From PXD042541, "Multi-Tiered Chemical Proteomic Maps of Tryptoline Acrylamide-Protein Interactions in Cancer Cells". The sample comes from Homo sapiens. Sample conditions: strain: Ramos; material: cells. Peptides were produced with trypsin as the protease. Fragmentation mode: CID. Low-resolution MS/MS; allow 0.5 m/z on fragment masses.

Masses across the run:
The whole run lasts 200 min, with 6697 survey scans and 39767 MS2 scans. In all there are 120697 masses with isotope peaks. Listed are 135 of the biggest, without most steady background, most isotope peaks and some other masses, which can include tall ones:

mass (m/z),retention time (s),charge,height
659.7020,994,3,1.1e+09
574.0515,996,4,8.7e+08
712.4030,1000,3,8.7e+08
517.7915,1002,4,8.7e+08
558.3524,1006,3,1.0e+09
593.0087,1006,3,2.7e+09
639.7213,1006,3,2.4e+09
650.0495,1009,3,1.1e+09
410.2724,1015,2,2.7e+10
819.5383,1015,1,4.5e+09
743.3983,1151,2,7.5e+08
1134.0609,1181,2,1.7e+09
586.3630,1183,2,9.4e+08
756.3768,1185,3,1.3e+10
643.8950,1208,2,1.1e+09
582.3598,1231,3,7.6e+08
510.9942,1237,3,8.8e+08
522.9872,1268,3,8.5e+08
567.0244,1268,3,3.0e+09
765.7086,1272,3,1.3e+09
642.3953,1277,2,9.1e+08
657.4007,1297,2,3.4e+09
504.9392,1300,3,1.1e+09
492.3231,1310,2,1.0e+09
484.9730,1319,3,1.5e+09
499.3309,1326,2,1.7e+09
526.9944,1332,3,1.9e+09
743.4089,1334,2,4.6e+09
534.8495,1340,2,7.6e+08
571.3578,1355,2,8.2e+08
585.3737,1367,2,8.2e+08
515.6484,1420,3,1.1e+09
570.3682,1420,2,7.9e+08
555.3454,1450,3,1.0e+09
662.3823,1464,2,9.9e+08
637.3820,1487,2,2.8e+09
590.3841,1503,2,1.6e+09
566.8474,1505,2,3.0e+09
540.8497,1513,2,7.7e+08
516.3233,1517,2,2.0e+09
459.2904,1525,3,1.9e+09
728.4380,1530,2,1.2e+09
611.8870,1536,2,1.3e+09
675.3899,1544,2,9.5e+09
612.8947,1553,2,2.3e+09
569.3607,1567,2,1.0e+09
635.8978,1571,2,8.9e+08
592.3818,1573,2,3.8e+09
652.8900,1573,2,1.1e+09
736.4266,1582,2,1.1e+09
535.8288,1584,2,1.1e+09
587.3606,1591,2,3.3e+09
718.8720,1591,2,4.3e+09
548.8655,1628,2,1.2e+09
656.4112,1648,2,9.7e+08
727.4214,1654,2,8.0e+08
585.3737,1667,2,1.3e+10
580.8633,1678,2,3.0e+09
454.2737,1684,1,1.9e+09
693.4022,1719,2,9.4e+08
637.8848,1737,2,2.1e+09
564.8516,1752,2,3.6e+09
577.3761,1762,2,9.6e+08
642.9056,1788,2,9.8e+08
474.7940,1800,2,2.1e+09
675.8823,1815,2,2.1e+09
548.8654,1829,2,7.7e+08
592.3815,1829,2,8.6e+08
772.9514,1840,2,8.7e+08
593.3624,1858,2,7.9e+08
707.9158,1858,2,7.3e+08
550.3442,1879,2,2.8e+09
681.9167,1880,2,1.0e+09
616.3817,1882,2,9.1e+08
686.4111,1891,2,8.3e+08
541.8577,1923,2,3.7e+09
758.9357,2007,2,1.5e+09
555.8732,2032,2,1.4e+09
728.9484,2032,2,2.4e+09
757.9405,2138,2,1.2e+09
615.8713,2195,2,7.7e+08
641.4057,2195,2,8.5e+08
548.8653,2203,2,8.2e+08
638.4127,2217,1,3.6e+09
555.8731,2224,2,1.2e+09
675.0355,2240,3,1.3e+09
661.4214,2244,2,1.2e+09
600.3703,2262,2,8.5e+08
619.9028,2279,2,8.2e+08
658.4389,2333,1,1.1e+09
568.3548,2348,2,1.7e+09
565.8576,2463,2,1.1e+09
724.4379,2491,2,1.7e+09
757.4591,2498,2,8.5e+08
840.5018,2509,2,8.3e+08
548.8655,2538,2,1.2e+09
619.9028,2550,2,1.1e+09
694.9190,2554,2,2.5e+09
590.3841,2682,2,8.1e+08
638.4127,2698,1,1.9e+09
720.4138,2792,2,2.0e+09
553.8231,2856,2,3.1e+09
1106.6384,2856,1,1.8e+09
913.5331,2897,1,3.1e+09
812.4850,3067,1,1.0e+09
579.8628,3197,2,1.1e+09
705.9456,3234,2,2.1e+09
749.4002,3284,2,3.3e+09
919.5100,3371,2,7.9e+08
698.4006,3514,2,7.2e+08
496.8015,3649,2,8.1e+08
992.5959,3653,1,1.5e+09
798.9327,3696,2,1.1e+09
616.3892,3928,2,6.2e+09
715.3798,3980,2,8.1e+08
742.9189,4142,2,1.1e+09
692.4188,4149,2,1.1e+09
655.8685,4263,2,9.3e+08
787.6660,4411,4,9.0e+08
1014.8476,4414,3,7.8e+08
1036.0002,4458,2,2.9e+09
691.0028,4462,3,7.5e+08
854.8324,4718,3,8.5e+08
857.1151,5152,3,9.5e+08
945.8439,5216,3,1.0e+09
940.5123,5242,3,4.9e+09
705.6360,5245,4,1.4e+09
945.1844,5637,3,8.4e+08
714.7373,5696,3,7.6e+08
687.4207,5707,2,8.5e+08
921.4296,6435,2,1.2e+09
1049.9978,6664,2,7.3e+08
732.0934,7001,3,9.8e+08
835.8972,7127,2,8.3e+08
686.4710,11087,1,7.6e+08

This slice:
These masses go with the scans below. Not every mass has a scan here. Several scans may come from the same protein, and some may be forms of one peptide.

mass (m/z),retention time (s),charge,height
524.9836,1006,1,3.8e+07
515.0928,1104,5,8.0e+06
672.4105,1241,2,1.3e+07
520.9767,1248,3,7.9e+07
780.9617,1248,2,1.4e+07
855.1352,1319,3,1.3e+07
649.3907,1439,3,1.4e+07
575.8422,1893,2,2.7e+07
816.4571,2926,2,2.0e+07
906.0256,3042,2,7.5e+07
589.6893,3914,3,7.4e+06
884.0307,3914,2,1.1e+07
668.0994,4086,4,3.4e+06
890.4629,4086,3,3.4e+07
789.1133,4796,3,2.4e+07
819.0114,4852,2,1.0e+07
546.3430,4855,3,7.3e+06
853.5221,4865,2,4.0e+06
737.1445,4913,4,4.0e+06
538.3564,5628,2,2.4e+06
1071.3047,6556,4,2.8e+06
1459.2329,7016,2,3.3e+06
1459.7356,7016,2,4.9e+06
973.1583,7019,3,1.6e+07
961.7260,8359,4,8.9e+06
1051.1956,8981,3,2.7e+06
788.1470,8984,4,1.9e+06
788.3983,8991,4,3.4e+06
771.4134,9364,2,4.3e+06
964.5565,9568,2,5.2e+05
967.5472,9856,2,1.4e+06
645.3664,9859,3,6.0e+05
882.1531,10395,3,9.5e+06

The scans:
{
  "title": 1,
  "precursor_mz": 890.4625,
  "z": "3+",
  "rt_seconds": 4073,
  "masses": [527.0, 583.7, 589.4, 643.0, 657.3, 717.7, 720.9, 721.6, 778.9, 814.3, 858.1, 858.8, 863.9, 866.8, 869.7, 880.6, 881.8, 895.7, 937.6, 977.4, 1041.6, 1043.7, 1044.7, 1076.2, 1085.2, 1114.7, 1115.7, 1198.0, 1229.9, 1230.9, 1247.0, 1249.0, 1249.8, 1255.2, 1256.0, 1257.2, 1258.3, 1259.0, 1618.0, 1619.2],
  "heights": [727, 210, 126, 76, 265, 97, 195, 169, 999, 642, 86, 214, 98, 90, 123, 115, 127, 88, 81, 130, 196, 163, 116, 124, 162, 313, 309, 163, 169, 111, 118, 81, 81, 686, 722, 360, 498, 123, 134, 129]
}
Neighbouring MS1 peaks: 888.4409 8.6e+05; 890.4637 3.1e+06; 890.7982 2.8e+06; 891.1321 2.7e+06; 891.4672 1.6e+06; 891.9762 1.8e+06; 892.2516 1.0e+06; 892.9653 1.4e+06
Matched peaks:
b4(2+) 527.0
b5(2+) 583.7
y5 589.4
b6(2+) 657.3
y6 717.7
b8(2+) 778.9
b9(2+) 814.3
y14-18(2+) 858.1
y7 880.6
b10(2+) 895.7
b3 937.6
b11(2+) 977.4
y8 1043.7
y8 13C 1044.7
y9 1114.7
b15(2+) 1198.0
y10 1229.9
y10 13C 1230.9
y13 1618.0
y13 13C 1619.2
Interpretation: [TMTpro]-K[TMTpro]AEDLFQDAYYQSPETR
Certainty: 0.99
Other possibilities: none in contention

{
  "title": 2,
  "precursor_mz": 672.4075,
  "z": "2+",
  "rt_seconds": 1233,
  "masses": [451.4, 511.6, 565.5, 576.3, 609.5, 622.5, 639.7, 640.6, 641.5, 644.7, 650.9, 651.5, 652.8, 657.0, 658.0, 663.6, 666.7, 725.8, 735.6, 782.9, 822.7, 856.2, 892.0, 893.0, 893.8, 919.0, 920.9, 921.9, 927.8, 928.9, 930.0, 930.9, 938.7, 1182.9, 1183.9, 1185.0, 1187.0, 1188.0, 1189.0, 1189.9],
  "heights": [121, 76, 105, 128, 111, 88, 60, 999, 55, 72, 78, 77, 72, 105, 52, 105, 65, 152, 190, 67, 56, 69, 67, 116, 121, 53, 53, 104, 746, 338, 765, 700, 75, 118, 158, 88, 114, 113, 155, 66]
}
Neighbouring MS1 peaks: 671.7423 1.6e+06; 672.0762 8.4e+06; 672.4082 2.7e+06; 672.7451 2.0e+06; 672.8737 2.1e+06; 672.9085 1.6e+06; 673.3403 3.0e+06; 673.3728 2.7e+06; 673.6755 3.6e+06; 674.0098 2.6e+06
Matched peaks:
y1 451.4
y3 609.5
b3 622.5
p-18(2+) 663.6
b4 735.6
b5 822.7
y6 938.7
Interpretation: [TMTpro]-TSEISAK[TMTpro]
Certainty: 0.90
Other possibilities: none in contention

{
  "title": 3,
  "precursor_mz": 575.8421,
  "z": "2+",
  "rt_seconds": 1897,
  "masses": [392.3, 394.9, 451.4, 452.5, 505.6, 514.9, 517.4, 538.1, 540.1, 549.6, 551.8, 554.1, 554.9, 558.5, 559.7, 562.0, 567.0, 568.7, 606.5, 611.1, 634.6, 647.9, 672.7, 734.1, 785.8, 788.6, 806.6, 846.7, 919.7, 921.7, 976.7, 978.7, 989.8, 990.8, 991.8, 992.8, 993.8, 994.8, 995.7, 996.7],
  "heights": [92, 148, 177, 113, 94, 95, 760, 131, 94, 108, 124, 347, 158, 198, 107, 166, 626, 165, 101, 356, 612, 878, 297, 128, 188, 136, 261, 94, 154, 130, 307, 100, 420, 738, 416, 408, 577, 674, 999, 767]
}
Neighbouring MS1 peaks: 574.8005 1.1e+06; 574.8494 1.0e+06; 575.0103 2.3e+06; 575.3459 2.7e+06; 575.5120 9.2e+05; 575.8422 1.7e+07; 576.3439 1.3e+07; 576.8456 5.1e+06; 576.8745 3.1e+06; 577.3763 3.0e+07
Matched peaks:
b1 392.3
b2 505.6
y5 517.4
p-18(2+) 567.0
a3 606.5
b3 634.6
b5-18 788.6
b5 806.6
b6 919.7
b7 976.7
Interpretation: [TMTpro]-SLEATLGR
Certainty: 0.99
Other possibilities: none in contention

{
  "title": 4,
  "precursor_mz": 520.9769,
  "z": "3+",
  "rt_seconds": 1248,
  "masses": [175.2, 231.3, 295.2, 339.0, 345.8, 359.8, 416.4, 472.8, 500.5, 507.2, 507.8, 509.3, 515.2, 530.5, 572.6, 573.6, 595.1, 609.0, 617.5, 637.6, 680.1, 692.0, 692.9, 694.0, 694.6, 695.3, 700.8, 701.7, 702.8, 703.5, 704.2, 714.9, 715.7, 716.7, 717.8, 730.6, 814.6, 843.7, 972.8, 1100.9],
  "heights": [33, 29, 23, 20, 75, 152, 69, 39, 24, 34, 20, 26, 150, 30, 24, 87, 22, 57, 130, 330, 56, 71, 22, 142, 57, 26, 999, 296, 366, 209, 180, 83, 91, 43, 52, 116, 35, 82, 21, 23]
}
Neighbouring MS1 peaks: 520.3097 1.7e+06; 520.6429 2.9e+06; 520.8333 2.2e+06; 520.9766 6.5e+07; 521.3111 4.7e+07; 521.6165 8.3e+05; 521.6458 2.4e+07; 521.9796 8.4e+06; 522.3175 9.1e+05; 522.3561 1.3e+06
Matched peaks:
y1 175.2
b1(2+) 231.3
b2(2+) 295.2
b3(2+) 359.8
y4 416.4
b5(2+) 472.8
p-18(3+) 515.2
y5 530.5
b2-17 572.6
b7(2+) 573.6
b8(2+) 609.0
y6 617.5
b9(2+) 637.6
b10(2+) 694.0
y7 730.6
b4-17 814.6
y8 843.7
y9 972.8
y10 1100.9
Interpretation: [TMTpro]-RQEILSNAGLR
Certainty: 0.99
Other possibilities: none in contention

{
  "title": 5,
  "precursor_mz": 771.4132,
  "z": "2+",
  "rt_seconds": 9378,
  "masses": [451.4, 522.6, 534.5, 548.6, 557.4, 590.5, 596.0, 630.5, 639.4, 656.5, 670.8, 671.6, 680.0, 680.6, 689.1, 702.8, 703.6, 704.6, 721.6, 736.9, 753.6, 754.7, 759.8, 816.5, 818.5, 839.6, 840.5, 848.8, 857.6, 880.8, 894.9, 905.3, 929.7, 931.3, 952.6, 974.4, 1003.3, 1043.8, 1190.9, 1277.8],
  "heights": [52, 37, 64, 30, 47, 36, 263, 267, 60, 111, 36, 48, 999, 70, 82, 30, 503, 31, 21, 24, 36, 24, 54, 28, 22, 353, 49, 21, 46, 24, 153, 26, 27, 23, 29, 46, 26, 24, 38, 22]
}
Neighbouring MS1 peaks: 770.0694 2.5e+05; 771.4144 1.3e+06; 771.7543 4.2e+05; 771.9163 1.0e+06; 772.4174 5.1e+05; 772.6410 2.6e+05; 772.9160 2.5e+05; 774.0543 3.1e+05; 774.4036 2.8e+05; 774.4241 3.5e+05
Matched peaks:
b3 590.5
b4 703.6
b4 13C 704.6
y7 839.6
y7 13C 840.5
b6 929.7
y8 952.6
b7 1043.8
b8 1190.9
b9 1277.8
Interpretation: [TMTpro]-DGIIPENFSVF
Certainty: 0.99
Other possibilities: none in contention

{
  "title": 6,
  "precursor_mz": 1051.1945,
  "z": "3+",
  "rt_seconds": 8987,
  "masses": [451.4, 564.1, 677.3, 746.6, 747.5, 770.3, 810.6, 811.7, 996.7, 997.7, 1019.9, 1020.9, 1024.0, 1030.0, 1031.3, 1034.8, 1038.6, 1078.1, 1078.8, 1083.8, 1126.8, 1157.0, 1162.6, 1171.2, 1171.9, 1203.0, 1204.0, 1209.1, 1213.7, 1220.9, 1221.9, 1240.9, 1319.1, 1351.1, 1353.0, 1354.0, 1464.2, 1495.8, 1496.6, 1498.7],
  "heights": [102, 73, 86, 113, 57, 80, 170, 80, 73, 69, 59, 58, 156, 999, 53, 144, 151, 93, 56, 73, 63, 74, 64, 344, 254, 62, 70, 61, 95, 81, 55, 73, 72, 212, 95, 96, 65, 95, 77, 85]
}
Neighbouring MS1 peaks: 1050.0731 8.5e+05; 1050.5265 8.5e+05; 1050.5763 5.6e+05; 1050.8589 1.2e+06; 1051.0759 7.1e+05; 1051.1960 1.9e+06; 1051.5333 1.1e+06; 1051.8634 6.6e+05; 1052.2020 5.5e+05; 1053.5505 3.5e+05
Matched peaks:
y1 451.4
b9(2+) 677.3
b10(2+) 770.3
y4 810.6
y4 13C 811.7
y6 996.7
y7 1083.8
b7 1126.8
y8 1220.9
b9 1353.0
b9 13C 1354.0
Interpretation: [TMTpro]-FSELSEELLWEYVHSGEPM[Oxidation]DK[TMTpro] picked at isotope +2
Certainty: 0.80
Other possibilities: anything else - 0.20

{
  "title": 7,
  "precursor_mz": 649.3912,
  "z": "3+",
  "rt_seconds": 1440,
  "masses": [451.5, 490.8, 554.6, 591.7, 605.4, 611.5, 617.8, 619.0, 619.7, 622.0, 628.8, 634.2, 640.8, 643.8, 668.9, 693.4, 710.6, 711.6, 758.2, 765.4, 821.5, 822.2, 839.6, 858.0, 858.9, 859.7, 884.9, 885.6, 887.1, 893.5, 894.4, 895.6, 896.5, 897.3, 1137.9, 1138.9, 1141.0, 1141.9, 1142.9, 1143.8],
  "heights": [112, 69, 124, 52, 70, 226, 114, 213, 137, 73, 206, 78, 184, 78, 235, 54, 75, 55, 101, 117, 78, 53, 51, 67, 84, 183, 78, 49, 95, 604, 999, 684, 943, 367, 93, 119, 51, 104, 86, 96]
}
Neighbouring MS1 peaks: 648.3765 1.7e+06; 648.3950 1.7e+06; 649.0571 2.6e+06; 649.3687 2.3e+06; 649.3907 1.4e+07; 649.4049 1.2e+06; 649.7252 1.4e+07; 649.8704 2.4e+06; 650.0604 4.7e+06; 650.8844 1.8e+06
Matched peaks:
y1 451.5
b4(2+) 554.6
y2 611.5
b5(2+) 619.0
b6(2+) 668.9
y3-17 693.4
y3 710.6
y7(2+) 765.4
y4-18 821.5
y4 839.6
Interpretation: [TMTpro]-IK[TMTpro]EQEVC[Carbamidomethyl]K[TMTpro]
Certainty: 0.99
Other possibilities: none in contention

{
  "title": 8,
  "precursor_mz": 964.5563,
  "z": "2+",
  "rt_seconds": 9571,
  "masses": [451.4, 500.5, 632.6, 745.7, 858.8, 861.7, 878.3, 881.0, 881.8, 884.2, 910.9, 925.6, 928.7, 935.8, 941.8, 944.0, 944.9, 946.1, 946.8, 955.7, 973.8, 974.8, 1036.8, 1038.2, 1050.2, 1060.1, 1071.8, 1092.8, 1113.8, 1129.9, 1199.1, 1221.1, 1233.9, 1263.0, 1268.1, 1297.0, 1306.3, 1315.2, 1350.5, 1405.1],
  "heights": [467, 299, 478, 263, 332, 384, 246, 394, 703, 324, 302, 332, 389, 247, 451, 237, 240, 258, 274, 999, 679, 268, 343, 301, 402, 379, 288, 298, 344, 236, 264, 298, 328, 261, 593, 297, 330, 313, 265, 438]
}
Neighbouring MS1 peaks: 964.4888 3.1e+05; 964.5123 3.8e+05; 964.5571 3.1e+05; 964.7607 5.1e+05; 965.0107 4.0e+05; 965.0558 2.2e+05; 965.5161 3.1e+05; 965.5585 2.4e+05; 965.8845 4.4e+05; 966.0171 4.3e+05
Matched peaks: no ion series assigned
Interpretation: unassigned

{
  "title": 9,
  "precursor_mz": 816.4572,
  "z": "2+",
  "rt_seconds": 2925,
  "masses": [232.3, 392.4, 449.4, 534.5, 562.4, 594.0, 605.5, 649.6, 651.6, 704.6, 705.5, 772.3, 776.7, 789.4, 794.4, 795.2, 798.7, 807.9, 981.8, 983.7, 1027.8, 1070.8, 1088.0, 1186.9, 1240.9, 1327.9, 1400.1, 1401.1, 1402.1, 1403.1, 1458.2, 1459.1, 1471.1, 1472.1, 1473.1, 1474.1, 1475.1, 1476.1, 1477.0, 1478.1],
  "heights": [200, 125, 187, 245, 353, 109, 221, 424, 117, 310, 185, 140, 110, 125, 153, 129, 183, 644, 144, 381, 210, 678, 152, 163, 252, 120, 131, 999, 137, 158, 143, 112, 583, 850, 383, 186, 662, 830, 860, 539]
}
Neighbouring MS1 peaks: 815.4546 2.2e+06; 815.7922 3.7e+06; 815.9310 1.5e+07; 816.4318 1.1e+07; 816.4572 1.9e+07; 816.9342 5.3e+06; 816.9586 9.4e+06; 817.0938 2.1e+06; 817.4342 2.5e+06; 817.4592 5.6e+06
Matched peaks:
y2 232.3
b1 392.4
b2 449.4
a3 534.5
b3 562.4
b4 649.6
p-18(2+) 807.9
y9 983.7
y10 1070.8
b8 1088.0
b9 1186.9
y12 1240.9
b11 1401.1
b11 13C 1402.1
b12 1458.2
b12 13C 1459.1
Interpretation: [TMTpro]-SGISPNLNVVDGR
Certainty: 0.99
Other possibilities: none in contention

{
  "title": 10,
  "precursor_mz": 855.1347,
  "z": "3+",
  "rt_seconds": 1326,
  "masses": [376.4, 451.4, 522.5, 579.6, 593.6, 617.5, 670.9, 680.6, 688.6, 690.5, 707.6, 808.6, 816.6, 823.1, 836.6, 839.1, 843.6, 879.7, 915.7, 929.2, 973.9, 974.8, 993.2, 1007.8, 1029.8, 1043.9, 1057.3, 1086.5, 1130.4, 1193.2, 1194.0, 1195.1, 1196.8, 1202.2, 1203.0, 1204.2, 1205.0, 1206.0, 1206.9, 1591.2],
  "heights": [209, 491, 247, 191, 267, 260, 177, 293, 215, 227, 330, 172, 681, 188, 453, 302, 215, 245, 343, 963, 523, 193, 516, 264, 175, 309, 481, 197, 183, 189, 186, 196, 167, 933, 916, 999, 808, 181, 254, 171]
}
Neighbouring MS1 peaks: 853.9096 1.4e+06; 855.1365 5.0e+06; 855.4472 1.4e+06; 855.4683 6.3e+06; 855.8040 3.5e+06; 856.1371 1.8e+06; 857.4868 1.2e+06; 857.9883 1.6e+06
Matched peaks:
b1 376.4
y1 451.4
b7(2+) 522.5
y2 579.6
b3 617.5
b4 688.6
y3-17 690.5
y3 707.6
b5 816.6
y4 836.6
b6 915.7
b13(2+) 929.2
y13(2+) or y5 973.9
b14(2+) 993.2
b7 1043.9
b15(2+) 1057.3
b8 1206.9
Interpretation: [TMTpro]-ALQAQVQYQQQHEQQK[TMTpro]
Certainty: 0.99
Other possibilities: none in contention

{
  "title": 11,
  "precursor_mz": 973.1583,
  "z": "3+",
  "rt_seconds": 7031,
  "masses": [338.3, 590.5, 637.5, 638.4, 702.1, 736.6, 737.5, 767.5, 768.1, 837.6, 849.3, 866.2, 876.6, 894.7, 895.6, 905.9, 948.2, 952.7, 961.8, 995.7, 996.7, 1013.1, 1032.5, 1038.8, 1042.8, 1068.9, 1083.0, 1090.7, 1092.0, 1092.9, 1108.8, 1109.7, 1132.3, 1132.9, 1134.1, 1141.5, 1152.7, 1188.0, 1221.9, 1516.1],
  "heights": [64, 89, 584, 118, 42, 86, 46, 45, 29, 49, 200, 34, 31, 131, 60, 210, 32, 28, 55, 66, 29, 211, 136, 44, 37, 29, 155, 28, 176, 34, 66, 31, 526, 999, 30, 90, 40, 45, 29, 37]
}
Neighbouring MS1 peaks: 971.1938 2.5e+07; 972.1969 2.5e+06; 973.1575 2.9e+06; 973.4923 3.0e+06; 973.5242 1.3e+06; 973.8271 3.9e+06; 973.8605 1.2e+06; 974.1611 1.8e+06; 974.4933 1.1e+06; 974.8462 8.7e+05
Matched peaks:
y2 338.3
b3 590.5
y5 637.5
y5 13C 638.4
y6 736.6
y6 13C 737.5
b12(2+) 767.5
y7 837.6
b13(2+) 849.3
y8-18 876.6
y8 894.7
y8 13C 895.6
b14(2+) 905.9
y9 995.7
y9 13C 996.7
b17-18(2+) or b7 1032.5
b18-18(2+) 1083.0
y10-18 1090.7
b18(2+) 1092.0
y10 1108.8
y10 13C 1109.7
b19-18(2+) 1132.3
b19(2+) 1141.5
y11 1221.9
Interpretation: [TMTpro]-ALTPQC[Carbamidomethyl]GSGEDLYILTGTVPSDYR
Certainty: 0.90
Other possibilities: none in contention

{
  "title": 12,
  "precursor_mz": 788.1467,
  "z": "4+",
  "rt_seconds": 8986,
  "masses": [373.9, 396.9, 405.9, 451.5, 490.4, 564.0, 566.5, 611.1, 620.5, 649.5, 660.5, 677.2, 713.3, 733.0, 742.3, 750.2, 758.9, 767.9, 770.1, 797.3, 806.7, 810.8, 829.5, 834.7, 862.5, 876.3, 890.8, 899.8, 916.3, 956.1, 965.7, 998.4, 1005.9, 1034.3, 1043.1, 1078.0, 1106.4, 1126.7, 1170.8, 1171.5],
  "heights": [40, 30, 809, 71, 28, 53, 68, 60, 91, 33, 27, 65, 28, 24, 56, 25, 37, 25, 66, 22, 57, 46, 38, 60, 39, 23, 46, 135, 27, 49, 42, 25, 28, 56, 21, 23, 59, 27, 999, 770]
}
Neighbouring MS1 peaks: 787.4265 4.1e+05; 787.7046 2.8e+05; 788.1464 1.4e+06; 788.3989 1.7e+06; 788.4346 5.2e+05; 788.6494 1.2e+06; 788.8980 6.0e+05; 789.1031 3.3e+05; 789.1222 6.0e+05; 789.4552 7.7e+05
Matched peaks:
y4(2+) 405.9
y1 451.5
y2 566.5
b8(2+) 620.5
b10(2+) 770.1
y11(2+) 806.7
b11(2+) 834.7
y12(2+) 899.8
b12(2+) 916.3
y13(2+) 956.1
b13(2+) 965.7
b14(2+) 1034.3
b16(2+) 1106.4
b7 1126.7
b17(2+) 1170.8
Interpretation: [TMTpro]-FSELSEELLWEYVHSGEPM[Oxidation]DK[TMTpro]
Certainty: 0.99
Other possibilities: none in contention

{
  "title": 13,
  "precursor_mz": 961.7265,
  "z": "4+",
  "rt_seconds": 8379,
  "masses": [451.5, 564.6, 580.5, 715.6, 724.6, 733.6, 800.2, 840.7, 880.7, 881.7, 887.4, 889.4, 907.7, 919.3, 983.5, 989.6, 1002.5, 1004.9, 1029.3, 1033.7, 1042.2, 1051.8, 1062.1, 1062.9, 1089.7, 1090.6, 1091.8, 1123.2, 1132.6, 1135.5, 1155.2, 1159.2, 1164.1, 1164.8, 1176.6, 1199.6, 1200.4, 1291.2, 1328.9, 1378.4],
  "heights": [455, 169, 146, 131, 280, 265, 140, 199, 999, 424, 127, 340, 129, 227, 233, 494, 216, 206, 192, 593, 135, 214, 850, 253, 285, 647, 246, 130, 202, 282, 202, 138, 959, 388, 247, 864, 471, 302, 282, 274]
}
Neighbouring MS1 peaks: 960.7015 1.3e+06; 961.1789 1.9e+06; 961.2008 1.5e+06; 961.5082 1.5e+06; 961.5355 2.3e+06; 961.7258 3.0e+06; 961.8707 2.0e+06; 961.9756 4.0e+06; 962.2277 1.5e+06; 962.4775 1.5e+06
Matched peaks:
y1 451.5
y2 580.5
b3-18 715.6
b9(2+) 724.6
b3 733.6
y18(3+) 800.2
y4 840.7
b4 880.7
b4 13C 881.7
y12(2+) 889.4
b23(3+) 1002.5
y6 or b6 1090.6
y16(2+) 1135.5
Interpretation: [TMTpro]-LWEFPINNEAGFDDDGSEFHEHIFLEK[TMTpro]
Certainty: 0.90
Other possibilities: none in contention

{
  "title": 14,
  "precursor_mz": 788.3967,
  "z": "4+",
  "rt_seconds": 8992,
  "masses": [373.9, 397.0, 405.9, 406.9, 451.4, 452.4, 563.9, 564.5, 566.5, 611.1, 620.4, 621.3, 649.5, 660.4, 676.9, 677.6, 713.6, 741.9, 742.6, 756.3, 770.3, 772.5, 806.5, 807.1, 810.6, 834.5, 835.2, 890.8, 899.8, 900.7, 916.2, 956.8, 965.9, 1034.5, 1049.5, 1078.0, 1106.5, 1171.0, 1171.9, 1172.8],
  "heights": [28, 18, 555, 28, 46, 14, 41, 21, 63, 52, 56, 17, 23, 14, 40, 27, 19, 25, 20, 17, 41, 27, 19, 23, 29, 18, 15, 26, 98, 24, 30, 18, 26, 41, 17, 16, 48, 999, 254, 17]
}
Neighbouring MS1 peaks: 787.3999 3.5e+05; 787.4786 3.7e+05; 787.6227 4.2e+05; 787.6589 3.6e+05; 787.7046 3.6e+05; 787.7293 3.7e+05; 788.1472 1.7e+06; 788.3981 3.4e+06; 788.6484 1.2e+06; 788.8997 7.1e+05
Matched peaks:
y4(2+) 405.9
y1 451.4
y2 566.5
y8(2+) 611.1
y10(2+) 741.9
b10(2+) 770.3
y4 810.6
y12(2+) 899.8
b12(2+) 916.2
b14(2+) 1034.5
b16(2+) 1106.5
b17(2+) 1171.0
Interpretation: [TMTpro]-FSELSEELLWEYVHSGEPM[Oxidation]DK[TMTpro] picked at isotope +1
Certainty: 0.95
Other possibilities: none in contention

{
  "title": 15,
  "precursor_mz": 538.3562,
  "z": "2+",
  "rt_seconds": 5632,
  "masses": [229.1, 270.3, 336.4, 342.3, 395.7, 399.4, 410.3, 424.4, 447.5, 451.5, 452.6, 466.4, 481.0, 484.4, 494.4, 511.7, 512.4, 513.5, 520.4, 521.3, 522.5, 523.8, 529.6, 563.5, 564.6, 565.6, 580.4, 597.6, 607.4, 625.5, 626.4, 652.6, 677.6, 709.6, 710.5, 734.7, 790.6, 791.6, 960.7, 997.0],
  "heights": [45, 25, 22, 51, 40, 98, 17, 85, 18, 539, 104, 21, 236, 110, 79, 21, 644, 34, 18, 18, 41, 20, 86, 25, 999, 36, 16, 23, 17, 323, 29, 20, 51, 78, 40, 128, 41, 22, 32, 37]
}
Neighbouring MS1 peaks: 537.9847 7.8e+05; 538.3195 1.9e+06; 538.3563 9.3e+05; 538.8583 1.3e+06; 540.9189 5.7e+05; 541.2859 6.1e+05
Matched peaks:
b2 229.1
b3 342.3
b4 399.4
y5(2+) 424.4
y1 451.5
y1 13C 452.6
y6(2+) 481.0
a5 484.4
b5-18 494.4
b5 512.4
b5 13C 513.5
p-18(2+) 529.6
y2 564.6
y2 13C 565.6
a6 597.6
b6-18 607.4
b6 625.5
b6 13C 626.4
y3 677.6
y4 734.7
y6 960.7
Interpretation: DLLGIIK[TMTpro]
Certainty: 0.90
Other possibilities: DLLGLLK[TMTpro] - 0.10
Leucine and isoleucine cannot be told apart here.

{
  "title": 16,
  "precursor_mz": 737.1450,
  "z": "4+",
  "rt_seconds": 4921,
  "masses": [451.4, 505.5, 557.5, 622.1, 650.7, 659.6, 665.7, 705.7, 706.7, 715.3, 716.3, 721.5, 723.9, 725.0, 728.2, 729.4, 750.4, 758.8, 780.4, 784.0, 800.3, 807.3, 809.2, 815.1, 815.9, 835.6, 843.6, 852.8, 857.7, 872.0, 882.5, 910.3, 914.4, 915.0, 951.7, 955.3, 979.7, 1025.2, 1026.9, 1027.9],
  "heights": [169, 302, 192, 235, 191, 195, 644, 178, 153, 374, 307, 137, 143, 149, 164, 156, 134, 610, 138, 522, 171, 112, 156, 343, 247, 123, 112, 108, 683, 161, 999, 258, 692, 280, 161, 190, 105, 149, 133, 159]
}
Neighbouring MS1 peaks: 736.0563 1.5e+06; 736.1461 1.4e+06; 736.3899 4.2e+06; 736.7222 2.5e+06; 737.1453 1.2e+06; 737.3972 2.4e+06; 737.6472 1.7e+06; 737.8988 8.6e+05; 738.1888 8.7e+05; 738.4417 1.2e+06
Matched peaks: no ion series assigned
Interpretation: no confident match

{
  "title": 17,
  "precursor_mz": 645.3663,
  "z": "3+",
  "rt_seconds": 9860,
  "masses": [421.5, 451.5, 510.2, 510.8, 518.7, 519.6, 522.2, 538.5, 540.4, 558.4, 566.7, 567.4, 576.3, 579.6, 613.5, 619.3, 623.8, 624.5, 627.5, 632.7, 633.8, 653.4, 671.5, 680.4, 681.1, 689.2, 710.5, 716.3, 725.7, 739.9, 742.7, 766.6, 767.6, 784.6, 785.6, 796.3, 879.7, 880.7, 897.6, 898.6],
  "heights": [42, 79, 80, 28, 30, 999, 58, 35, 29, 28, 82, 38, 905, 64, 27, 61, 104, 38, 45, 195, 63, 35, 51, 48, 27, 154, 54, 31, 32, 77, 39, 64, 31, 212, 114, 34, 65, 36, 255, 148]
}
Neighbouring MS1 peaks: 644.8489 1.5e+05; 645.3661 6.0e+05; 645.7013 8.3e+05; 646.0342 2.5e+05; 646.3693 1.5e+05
Matched peaks:
y1 451.5
y7(2+) 519.6
y2 538.5
b5-18 540.4
b5 558.4
y8(2+) 576.3
y9(2+) or b12-18(2+) 632.7
b6 671.5
y10(2+) 689.2
y4 710.5
b7-18 766.6
b7-18 13C 767.6
b7 784.6
b7 13C 785.6
y12(2+) 796.3
b8 897.6
b8 13C 898.6
Interpretation: EDVLTLLLPVMGDSK[TMTpro]
Certainty: 0.99
Other possibilities: none in contention

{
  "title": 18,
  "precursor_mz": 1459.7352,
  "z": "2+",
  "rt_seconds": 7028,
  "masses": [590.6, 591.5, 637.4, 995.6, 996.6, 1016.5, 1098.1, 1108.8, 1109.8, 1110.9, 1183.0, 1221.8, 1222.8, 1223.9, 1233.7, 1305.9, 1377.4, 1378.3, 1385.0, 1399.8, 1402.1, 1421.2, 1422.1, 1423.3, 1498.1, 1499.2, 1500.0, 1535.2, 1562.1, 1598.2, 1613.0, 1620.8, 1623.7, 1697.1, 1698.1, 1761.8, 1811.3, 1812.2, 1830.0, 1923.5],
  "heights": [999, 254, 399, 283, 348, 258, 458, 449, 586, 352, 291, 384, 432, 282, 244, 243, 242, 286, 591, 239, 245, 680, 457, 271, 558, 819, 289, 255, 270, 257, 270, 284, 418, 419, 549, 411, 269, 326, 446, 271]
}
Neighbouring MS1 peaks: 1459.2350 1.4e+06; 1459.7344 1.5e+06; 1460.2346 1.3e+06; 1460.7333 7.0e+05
Matched peaks:
b3 590.6
b3 13C 591.5
y5 637.4
y9 995.6
y10 1108.8
y11 1221.8
b10 1305.9
y12 1385.0
b11 1421.2
b11 13C 1422.1
y13 1498.1
y14 1613.0
b13 1697.1
b13 13C 1698.1
b15 1923.5
Interpretation: [TMTpro]-ALTPQC[Carbamidomethyl]GSGEDLYILTGTVPSDYR picked at isotope +1
Certainty: 0.90
Other possibilities: none in contention

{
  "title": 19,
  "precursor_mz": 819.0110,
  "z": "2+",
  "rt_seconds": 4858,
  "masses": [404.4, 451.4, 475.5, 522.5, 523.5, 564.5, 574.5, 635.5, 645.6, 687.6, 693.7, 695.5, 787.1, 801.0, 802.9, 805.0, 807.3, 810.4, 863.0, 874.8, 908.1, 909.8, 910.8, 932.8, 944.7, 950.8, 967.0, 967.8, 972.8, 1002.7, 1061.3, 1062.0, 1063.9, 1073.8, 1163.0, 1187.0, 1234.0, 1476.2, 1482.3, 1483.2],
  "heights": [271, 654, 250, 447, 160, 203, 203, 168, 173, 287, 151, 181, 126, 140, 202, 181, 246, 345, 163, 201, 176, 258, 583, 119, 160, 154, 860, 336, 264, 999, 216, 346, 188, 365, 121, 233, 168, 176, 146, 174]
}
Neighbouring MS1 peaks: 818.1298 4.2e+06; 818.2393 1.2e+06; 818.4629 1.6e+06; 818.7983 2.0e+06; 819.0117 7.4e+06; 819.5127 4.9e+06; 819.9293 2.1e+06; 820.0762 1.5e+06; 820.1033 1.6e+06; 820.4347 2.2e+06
Matched peaks:
b1 404.4
y1 451.4
b2 475.5
y2 564.5
b3 574.5
b4 687.6
y3 693.7
p-18(2+) 810.4
b6 944.7
y5 950.8
y6 1063.9
b7 1073.8
y7 1163.0
b8 1187.0
y8 1234.0
Interpretation: [TMTpro]-VAVLEQEIK[TMTpro]
Certainty: 0.99
Other possibilities: none in contention

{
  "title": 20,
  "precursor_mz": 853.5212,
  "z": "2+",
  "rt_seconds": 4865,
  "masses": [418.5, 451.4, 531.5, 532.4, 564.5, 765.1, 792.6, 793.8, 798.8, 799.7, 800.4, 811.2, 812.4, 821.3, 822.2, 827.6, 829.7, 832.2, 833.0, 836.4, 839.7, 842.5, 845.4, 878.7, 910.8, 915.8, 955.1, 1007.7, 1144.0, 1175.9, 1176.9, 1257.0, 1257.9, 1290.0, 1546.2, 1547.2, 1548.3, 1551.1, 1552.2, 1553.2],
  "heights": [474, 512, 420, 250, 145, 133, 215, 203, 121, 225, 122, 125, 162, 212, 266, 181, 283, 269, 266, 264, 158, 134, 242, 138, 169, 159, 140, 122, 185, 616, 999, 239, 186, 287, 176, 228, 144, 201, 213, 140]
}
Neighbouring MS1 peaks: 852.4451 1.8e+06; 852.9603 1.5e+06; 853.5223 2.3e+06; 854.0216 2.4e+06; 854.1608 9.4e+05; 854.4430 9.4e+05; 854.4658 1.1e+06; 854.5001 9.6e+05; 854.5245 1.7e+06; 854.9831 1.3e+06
Matched peaks:
b1 418.5
y1 451.4
b2 531.5
y2 564.5
y4 792.6
b5 799.7
y8 1175.9
Interpretation: [TMTpro]-LLPGNDVEIK[TMTpro]
Certainty: 0.99
Other possibilities: none in contention

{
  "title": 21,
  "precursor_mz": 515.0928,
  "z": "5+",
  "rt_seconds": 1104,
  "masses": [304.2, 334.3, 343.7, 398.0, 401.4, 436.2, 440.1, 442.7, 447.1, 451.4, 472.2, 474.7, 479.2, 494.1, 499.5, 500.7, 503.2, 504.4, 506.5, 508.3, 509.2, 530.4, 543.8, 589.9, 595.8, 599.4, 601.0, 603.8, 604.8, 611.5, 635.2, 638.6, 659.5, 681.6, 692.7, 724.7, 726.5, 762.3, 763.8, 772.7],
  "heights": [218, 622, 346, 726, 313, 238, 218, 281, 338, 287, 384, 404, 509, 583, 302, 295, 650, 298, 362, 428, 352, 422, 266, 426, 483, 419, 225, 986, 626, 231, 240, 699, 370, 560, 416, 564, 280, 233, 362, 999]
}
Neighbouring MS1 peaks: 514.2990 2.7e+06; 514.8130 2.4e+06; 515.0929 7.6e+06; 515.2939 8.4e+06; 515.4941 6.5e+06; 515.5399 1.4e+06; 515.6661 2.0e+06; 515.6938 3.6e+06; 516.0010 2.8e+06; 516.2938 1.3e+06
Matched peaks:
b2(2+) 398.0
y3 401.4
y4 530.4
y5 or b6(2+) 659.5
y11(2+) 692.7
b14(3+) 762.3
y12(2+) 772.7
Interpretation: [TMTpro]-K[TMTpro]GPHC[Carbamidomethyl]ERPLTQEELLR
Certainty: 0.90
Other possibilities: none in contention

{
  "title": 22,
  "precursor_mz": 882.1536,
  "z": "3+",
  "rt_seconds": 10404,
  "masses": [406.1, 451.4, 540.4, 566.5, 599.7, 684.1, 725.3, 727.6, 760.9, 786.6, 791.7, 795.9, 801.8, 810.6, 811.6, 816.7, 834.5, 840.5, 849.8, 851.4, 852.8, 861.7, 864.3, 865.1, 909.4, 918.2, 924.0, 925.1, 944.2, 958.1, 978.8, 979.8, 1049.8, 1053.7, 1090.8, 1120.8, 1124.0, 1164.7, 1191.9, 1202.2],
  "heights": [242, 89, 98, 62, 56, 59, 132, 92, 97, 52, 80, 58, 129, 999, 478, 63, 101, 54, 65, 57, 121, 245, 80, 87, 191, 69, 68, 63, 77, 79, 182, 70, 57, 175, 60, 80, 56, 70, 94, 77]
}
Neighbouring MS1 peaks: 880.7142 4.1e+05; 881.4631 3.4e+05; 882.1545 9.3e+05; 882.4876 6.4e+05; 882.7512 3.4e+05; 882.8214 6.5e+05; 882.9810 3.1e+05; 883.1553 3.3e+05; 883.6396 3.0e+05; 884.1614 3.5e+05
Matched peaks:
y4(2+) 406.1
y1 451.4
b5 540.4
y2 566.5
y10(2+) 684.1
b15(2+) 725.3
y11(2+) 727.6
b16(2+) 760.9
y4 810.6
y4 13C 811.6
b18-18(2+) 852.8
b18(2+) 861.7
b19-18(2+) 909.4
b19(2+) 918.2
b9 978.8
b9 13C 979.8
b10 1049.8
b11 1120.8
b12 1191.9
Interpretation: IEPLSPELVAAASAVADSLPFDK[TMTpro]
Certainty: 0.99
Other possibilities: none in contention

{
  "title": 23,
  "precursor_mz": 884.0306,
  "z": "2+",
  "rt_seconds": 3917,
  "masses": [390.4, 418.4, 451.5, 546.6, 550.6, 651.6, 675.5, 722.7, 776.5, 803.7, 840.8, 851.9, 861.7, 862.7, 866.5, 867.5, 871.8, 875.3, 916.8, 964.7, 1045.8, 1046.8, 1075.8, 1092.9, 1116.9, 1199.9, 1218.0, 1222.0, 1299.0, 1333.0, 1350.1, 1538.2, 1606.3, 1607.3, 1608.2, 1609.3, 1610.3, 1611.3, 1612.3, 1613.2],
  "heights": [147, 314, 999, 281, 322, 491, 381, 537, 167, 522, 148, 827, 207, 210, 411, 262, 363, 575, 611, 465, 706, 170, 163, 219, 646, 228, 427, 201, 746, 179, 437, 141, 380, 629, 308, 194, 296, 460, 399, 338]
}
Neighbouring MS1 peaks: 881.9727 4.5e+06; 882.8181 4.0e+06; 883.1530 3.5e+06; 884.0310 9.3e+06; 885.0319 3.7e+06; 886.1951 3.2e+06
Matched peaks:
a1 390.4
b1 418.4
y1 451.5
b2 546.6
y2 550.6
y3 651.6
b3 675.5
y4 722.7
b4 803.7
y5 851.9
p-18(2+) 875.3
b5 916.8
y6 964.7
b6 1045.8
b6 13C 1046.8
y7-17 1075.8
y7 1092.9
b7 1116.9
b8-18 1199.9
b8 1218.0
y8 1222.0
y9-17 1333.0
y9 1350.1
Interpretation: [TMTpro]-LQEQLEATVK[TMTpro]
Certainty: 0.99
Other possibilities: none in contention

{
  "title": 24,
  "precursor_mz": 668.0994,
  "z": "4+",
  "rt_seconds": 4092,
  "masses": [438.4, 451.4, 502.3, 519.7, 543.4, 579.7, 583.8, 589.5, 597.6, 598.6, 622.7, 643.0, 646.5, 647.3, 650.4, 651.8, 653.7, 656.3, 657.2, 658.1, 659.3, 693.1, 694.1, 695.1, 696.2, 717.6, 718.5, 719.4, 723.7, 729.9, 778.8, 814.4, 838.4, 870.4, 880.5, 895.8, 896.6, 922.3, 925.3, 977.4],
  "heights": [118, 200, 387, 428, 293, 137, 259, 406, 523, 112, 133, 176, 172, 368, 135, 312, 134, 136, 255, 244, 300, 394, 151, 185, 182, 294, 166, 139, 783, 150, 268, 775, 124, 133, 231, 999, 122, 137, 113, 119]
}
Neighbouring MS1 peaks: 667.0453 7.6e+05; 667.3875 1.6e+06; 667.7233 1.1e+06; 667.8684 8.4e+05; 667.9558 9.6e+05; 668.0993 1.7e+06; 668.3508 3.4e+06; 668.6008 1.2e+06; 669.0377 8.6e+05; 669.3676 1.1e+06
Same neutral mass as scan 1, in a different charge state and at about the same time. Shared peaks include that scan's b6(2+), b8(2+), b9(2+), b10(2+), b11(2+), y5, y6 and y7.
Matched peaks:
y4 502.3
b5(2+) 583.8
y5 589.5
b6(2+) 657.2
y6 717.6
y6 13C 718.5
b8(2+) 778.8
b9(2+) 814.4
y7 880.5
b10(2+) 895.8
b11(2+) 977.4
Interpretation: [TMTpro]-K[TMTpro]AEDLFQDAYYQSPETR
Certainty: 0.99
Other possibilities: none in contention

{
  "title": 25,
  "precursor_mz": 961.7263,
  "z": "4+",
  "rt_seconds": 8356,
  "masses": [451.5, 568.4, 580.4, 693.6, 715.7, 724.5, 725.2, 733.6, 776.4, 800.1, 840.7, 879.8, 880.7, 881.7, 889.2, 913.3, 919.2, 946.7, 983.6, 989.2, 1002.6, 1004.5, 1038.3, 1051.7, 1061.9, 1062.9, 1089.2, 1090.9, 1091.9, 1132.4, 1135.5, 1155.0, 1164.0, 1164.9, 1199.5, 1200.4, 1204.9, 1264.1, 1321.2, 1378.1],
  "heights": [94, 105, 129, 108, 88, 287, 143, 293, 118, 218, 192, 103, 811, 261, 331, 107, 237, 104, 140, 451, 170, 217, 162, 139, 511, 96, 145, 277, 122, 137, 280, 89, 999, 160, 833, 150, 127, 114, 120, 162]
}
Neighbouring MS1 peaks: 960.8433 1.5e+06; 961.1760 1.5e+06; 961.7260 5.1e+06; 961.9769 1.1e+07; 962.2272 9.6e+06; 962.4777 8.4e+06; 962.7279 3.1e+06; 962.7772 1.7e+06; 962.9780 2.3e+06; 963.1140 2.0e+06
The same precursor as scan 13 and at about the same time. Recurring here: that scan's b4, b23(3+), y1, y2, y4, y12(2+), y16(2+) and y18(3+).
Matched peaks:
y1 451.5
y2 580.4
y3 693.6
b3 733.6
y17(3+) 776.4
y18(3+) 800.1
y4 840.7
b4 880.7
b4 13C 881.7
y12(2+) 889.2
y13(2+) 946.7
y23(3+) 989.2
b23(3+) 1002.6
y14(2+) 1004.5
y24(3+) 1038.3
y15(2+) 1061.9
b25(3+) 1089.2
y6 1090.9
y6 13C 1091.9
y16(2+) 1135.5
y17(2+) 1164.0
y18(2+) 1199.5
b7 1204.9
y19(2+) 1264.1
Interpretation: [TMTpro]-LWEFPINNEAGFDDDGSEFHEHIFLEK[TMTpro]
Certainty: 0.99
Other possibilities: none in contention

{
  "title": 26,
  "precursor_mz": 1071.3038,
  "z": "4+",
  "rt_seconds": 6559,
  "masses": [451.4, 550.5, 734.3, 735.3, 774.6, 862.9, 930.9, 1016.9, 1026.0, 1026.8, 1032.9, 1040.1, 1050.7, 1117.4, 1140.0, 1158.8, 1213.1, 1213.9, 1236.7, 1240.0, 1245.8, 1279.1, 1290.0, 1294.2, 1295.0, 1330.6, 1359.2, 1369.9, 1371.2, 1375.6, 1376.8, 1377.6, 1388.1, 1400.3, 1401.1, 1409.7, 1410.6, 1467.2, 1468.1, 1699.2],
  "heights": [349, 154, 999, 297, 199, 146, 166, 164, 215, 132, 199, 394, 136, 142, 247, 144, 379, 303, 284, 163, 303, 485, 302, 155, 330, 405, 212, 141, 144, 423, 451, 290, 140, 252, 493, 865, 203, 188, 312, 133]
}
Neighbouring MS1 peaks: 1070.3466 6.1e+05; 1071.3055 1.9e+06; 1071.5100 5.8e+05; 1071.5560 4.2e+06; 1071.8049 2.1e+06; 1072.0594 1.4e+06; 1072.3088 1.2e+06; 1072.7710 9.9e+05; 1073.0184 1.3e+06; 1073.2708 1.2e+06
Matched peaks:
y1 451.4
y2 550.5
y12(2+) 734.3
y4 774.6
y19(3+) 862.9
b16(2+) 1213.1
b9 1236.7
b17(2+) 1294.2
y11 1369.9
y12 1467.2
Interpretation: [TMTpro]-LVGEEEAGFGEC[Carbamidomethyl]DK[TMTpro]FFYAGTPPAGLAADSHVK[TMTpro]
Certainty: 0.90
Other possibilities: none in contention

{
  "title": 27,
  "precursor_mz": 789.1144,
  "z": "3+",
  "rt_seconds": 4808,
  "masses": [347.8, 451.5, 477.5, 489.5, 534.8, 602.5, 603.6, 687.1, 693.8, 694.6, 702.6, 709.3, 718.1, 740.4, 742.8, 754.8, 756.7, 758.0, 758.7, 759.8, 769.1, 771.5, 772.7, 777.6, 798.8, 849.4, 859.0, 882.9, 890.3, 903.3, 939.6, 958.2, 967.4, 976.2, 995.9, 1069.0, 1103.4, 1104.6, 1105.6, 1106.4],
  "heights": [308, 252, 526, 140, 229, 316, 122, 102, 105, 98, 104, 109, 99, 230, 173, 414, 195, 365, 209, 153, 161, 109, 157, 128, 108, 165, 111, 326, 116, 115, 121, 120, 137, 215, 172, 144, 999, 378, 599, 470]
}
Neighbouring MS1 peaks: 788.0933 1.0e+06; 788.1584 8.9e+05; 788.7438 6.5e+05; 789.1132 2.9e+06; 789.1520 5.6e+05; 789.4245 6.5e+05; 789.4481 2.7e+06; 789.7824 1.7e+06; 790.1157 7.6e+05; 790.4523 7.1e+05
Matched peaks:
y3(2+) 347.8
y1 451.5
y6(2+) 477.5
b2 489.5
b3 602.5
b3 13C 603.6
y11(2+) 777.6
y13(2+) 882.9
b15(2+) 958.2
y15(2+) 995.9
Interpretation: [TMTpro]-ALLPLELQDDGSDSRK[TMTpro]
Certainty: 0.98
Other possibilities: none in contention

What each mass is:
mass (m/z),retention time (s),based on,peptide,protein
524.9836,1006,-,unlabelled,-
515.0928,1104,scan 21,[TMTpro]-K[TMTpro]GPHC[Carbamidomethyl]ERPLTQEELLR,VPS72
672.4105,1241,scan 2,[TMTpro]-TSEISAK[TMTpro],PTPN22
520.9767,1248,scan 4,[TMTpro]-RQEILSNAGLR,ASMTL
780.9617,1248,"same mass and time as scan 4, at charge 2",[TMTpro]-RQEILSNAGLR,ASMTL
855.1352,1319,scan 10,[TMTpro]-ALQAQVQYQQQHEQQK[TMTpro],SASS6
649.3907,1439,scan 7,[TMTpro]-IK[TMTpro]EQEVC[Carbamidomethyl]K[TMTpro],SASS6
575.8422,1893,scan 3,[TMTpro]-SLEATLGR,MRPS31
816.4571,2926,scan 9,[TMTpro]-SGISPNLNVVDGR,SASS6
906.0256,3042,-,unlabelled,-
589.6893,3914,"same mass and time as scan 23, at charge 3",[TMTpro]-LQEQLEATVK[TMTpro],SASS6
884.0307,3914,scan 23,[TMTpro]-LQEQLEATVK[TMTpro],SASS6
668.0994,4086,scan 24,[TMTpro]-K[TMTpro]AEDLFQDAYYQSPETR,ASMTL
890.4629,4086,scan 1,[TMTpro]-K[TMTpro]AEDLFQDAYYQSPETR,ASMTL
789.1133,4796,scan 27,[TMTpro]-ALLPLELQDDGSDSRK[TMTpro],VPS72
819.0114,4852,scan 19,[TMTpro]-VAVLEQEIK[TMTpro],SASS6
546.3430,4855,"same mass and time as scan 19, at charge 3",[TMTpro]-VAVLEQEIK[TMTpro],SASS6
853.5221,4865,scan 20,[TMTpro]-LLPGNDVEIK[TMTpro],SASS6
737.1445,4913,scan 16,unlabelled,-
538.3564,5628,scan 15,DLLGIIK[TMTpro],MRPS31 (or a close relative)
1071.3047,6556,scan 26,[TMTpro]-LVGEEEAGFGEC[Carbamidomethyl]DK[TMTpro]FFYAGTPPAGLAADSHVK[TMTpro],ENDOD1
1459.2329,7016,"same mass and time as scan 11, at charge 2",[TMTpro]-ALTPQC[Carbamidomethyl]GSGEDLYILTGTVPSDYR,ENDOD1
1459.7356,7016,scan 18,[TMTpro]-ALTPQC[Carbamidomethyl]GSGEDLYILTGTVPSDYR picked at isotope +1,ENDOD1
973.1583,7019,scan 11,[TMTpro]-ALTPQC[Carbamidomethyl]GSGEDLYILTGTVPSDYR,ENDOD1
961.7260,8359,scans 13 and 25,[TMTpro]-LWEFPINNEAGFDDDGSEFHEHIFLEK[TMTpro],MRPS31
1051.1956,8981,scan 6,[TMTpro]-FSELSEELLWEYVHSGEPM[Oxidation]DK[TMTpro] picked at isotope +2 (uncertain),"ASMTL, if the peptide is right"
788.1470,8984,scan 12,[TMTpro]-FSELSEELLWEYVHSGEPM[Oxidation]DK[TMTpro],ASMTL
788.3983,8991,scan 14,[TMTpro]-FSELSEELLWEYVHSGEPM[Oxidation]DK[TMTpro] picked at isotope +1,ASMTL
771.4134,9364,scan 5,[TMTpro]-DGIIPENFSVF,PTPN22
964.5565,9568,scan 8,unlabelled,-
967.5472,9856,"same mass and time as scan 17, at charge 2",EDVLTLLLPVMGDSK[TMTpro],PSMD2
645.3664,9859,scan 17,EDVLTLLLPVMGDSK[TMTpro],PSMD2
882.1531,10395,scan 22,IEPLSPELVAAASAVADSLPFDK[TMTpro],MRPS31

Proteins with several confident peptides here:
- Scans 1, 4, 12, 14 and 24: 3 peptides of Probable bifunctional dTTP/UTP pyrophosphatase/methyltransferase protein (ASMTL, O95671). These scans cover residues 24-34, 152-172 and 409-425 of its 621 residues. Scan 6 may belong here too.
- Scans 2 and 5: 2 peptides of Tyrosine-protein phosphatase non-receptor type 22 (PTPN22, Q9Y2R2). These scans cover residues 249-259 and 358-364 of its 807 residues.
- Scans 3, 13, 15, 22 and 25: 4 peptides of Small ribosomal subunit protein mS31 (MRPS31, Q92665). These scans cover residues 98-104, 128-135, 148-170 and 310-336 of its 395 residues. 1 of the peptides could also come from a close relative.
- Scans 7, 9, 10, 19, 20 and 23: 6 peptides of Spindle assembly abnormal protein 6 homolog (SASS6, Q6UVJ0). These scans cover residues 141-150, 221-236, 324-332, 438-455 and 507-519 of its 657 residues.
- Scans 11, 18 and 26: 2 peptides of Endonuclease domain-containing 1 protein (ENDOD1, O94919). These scans cover residues 23-54 and 185-208 of its 500 residues.
- Scans 21 and 27: 2 peptides of Vacuolar protein sorting-associated protein 72 homolog (VPS72, Q15906). These scans cover residues 116-131 and 159-174 of its 364 residues.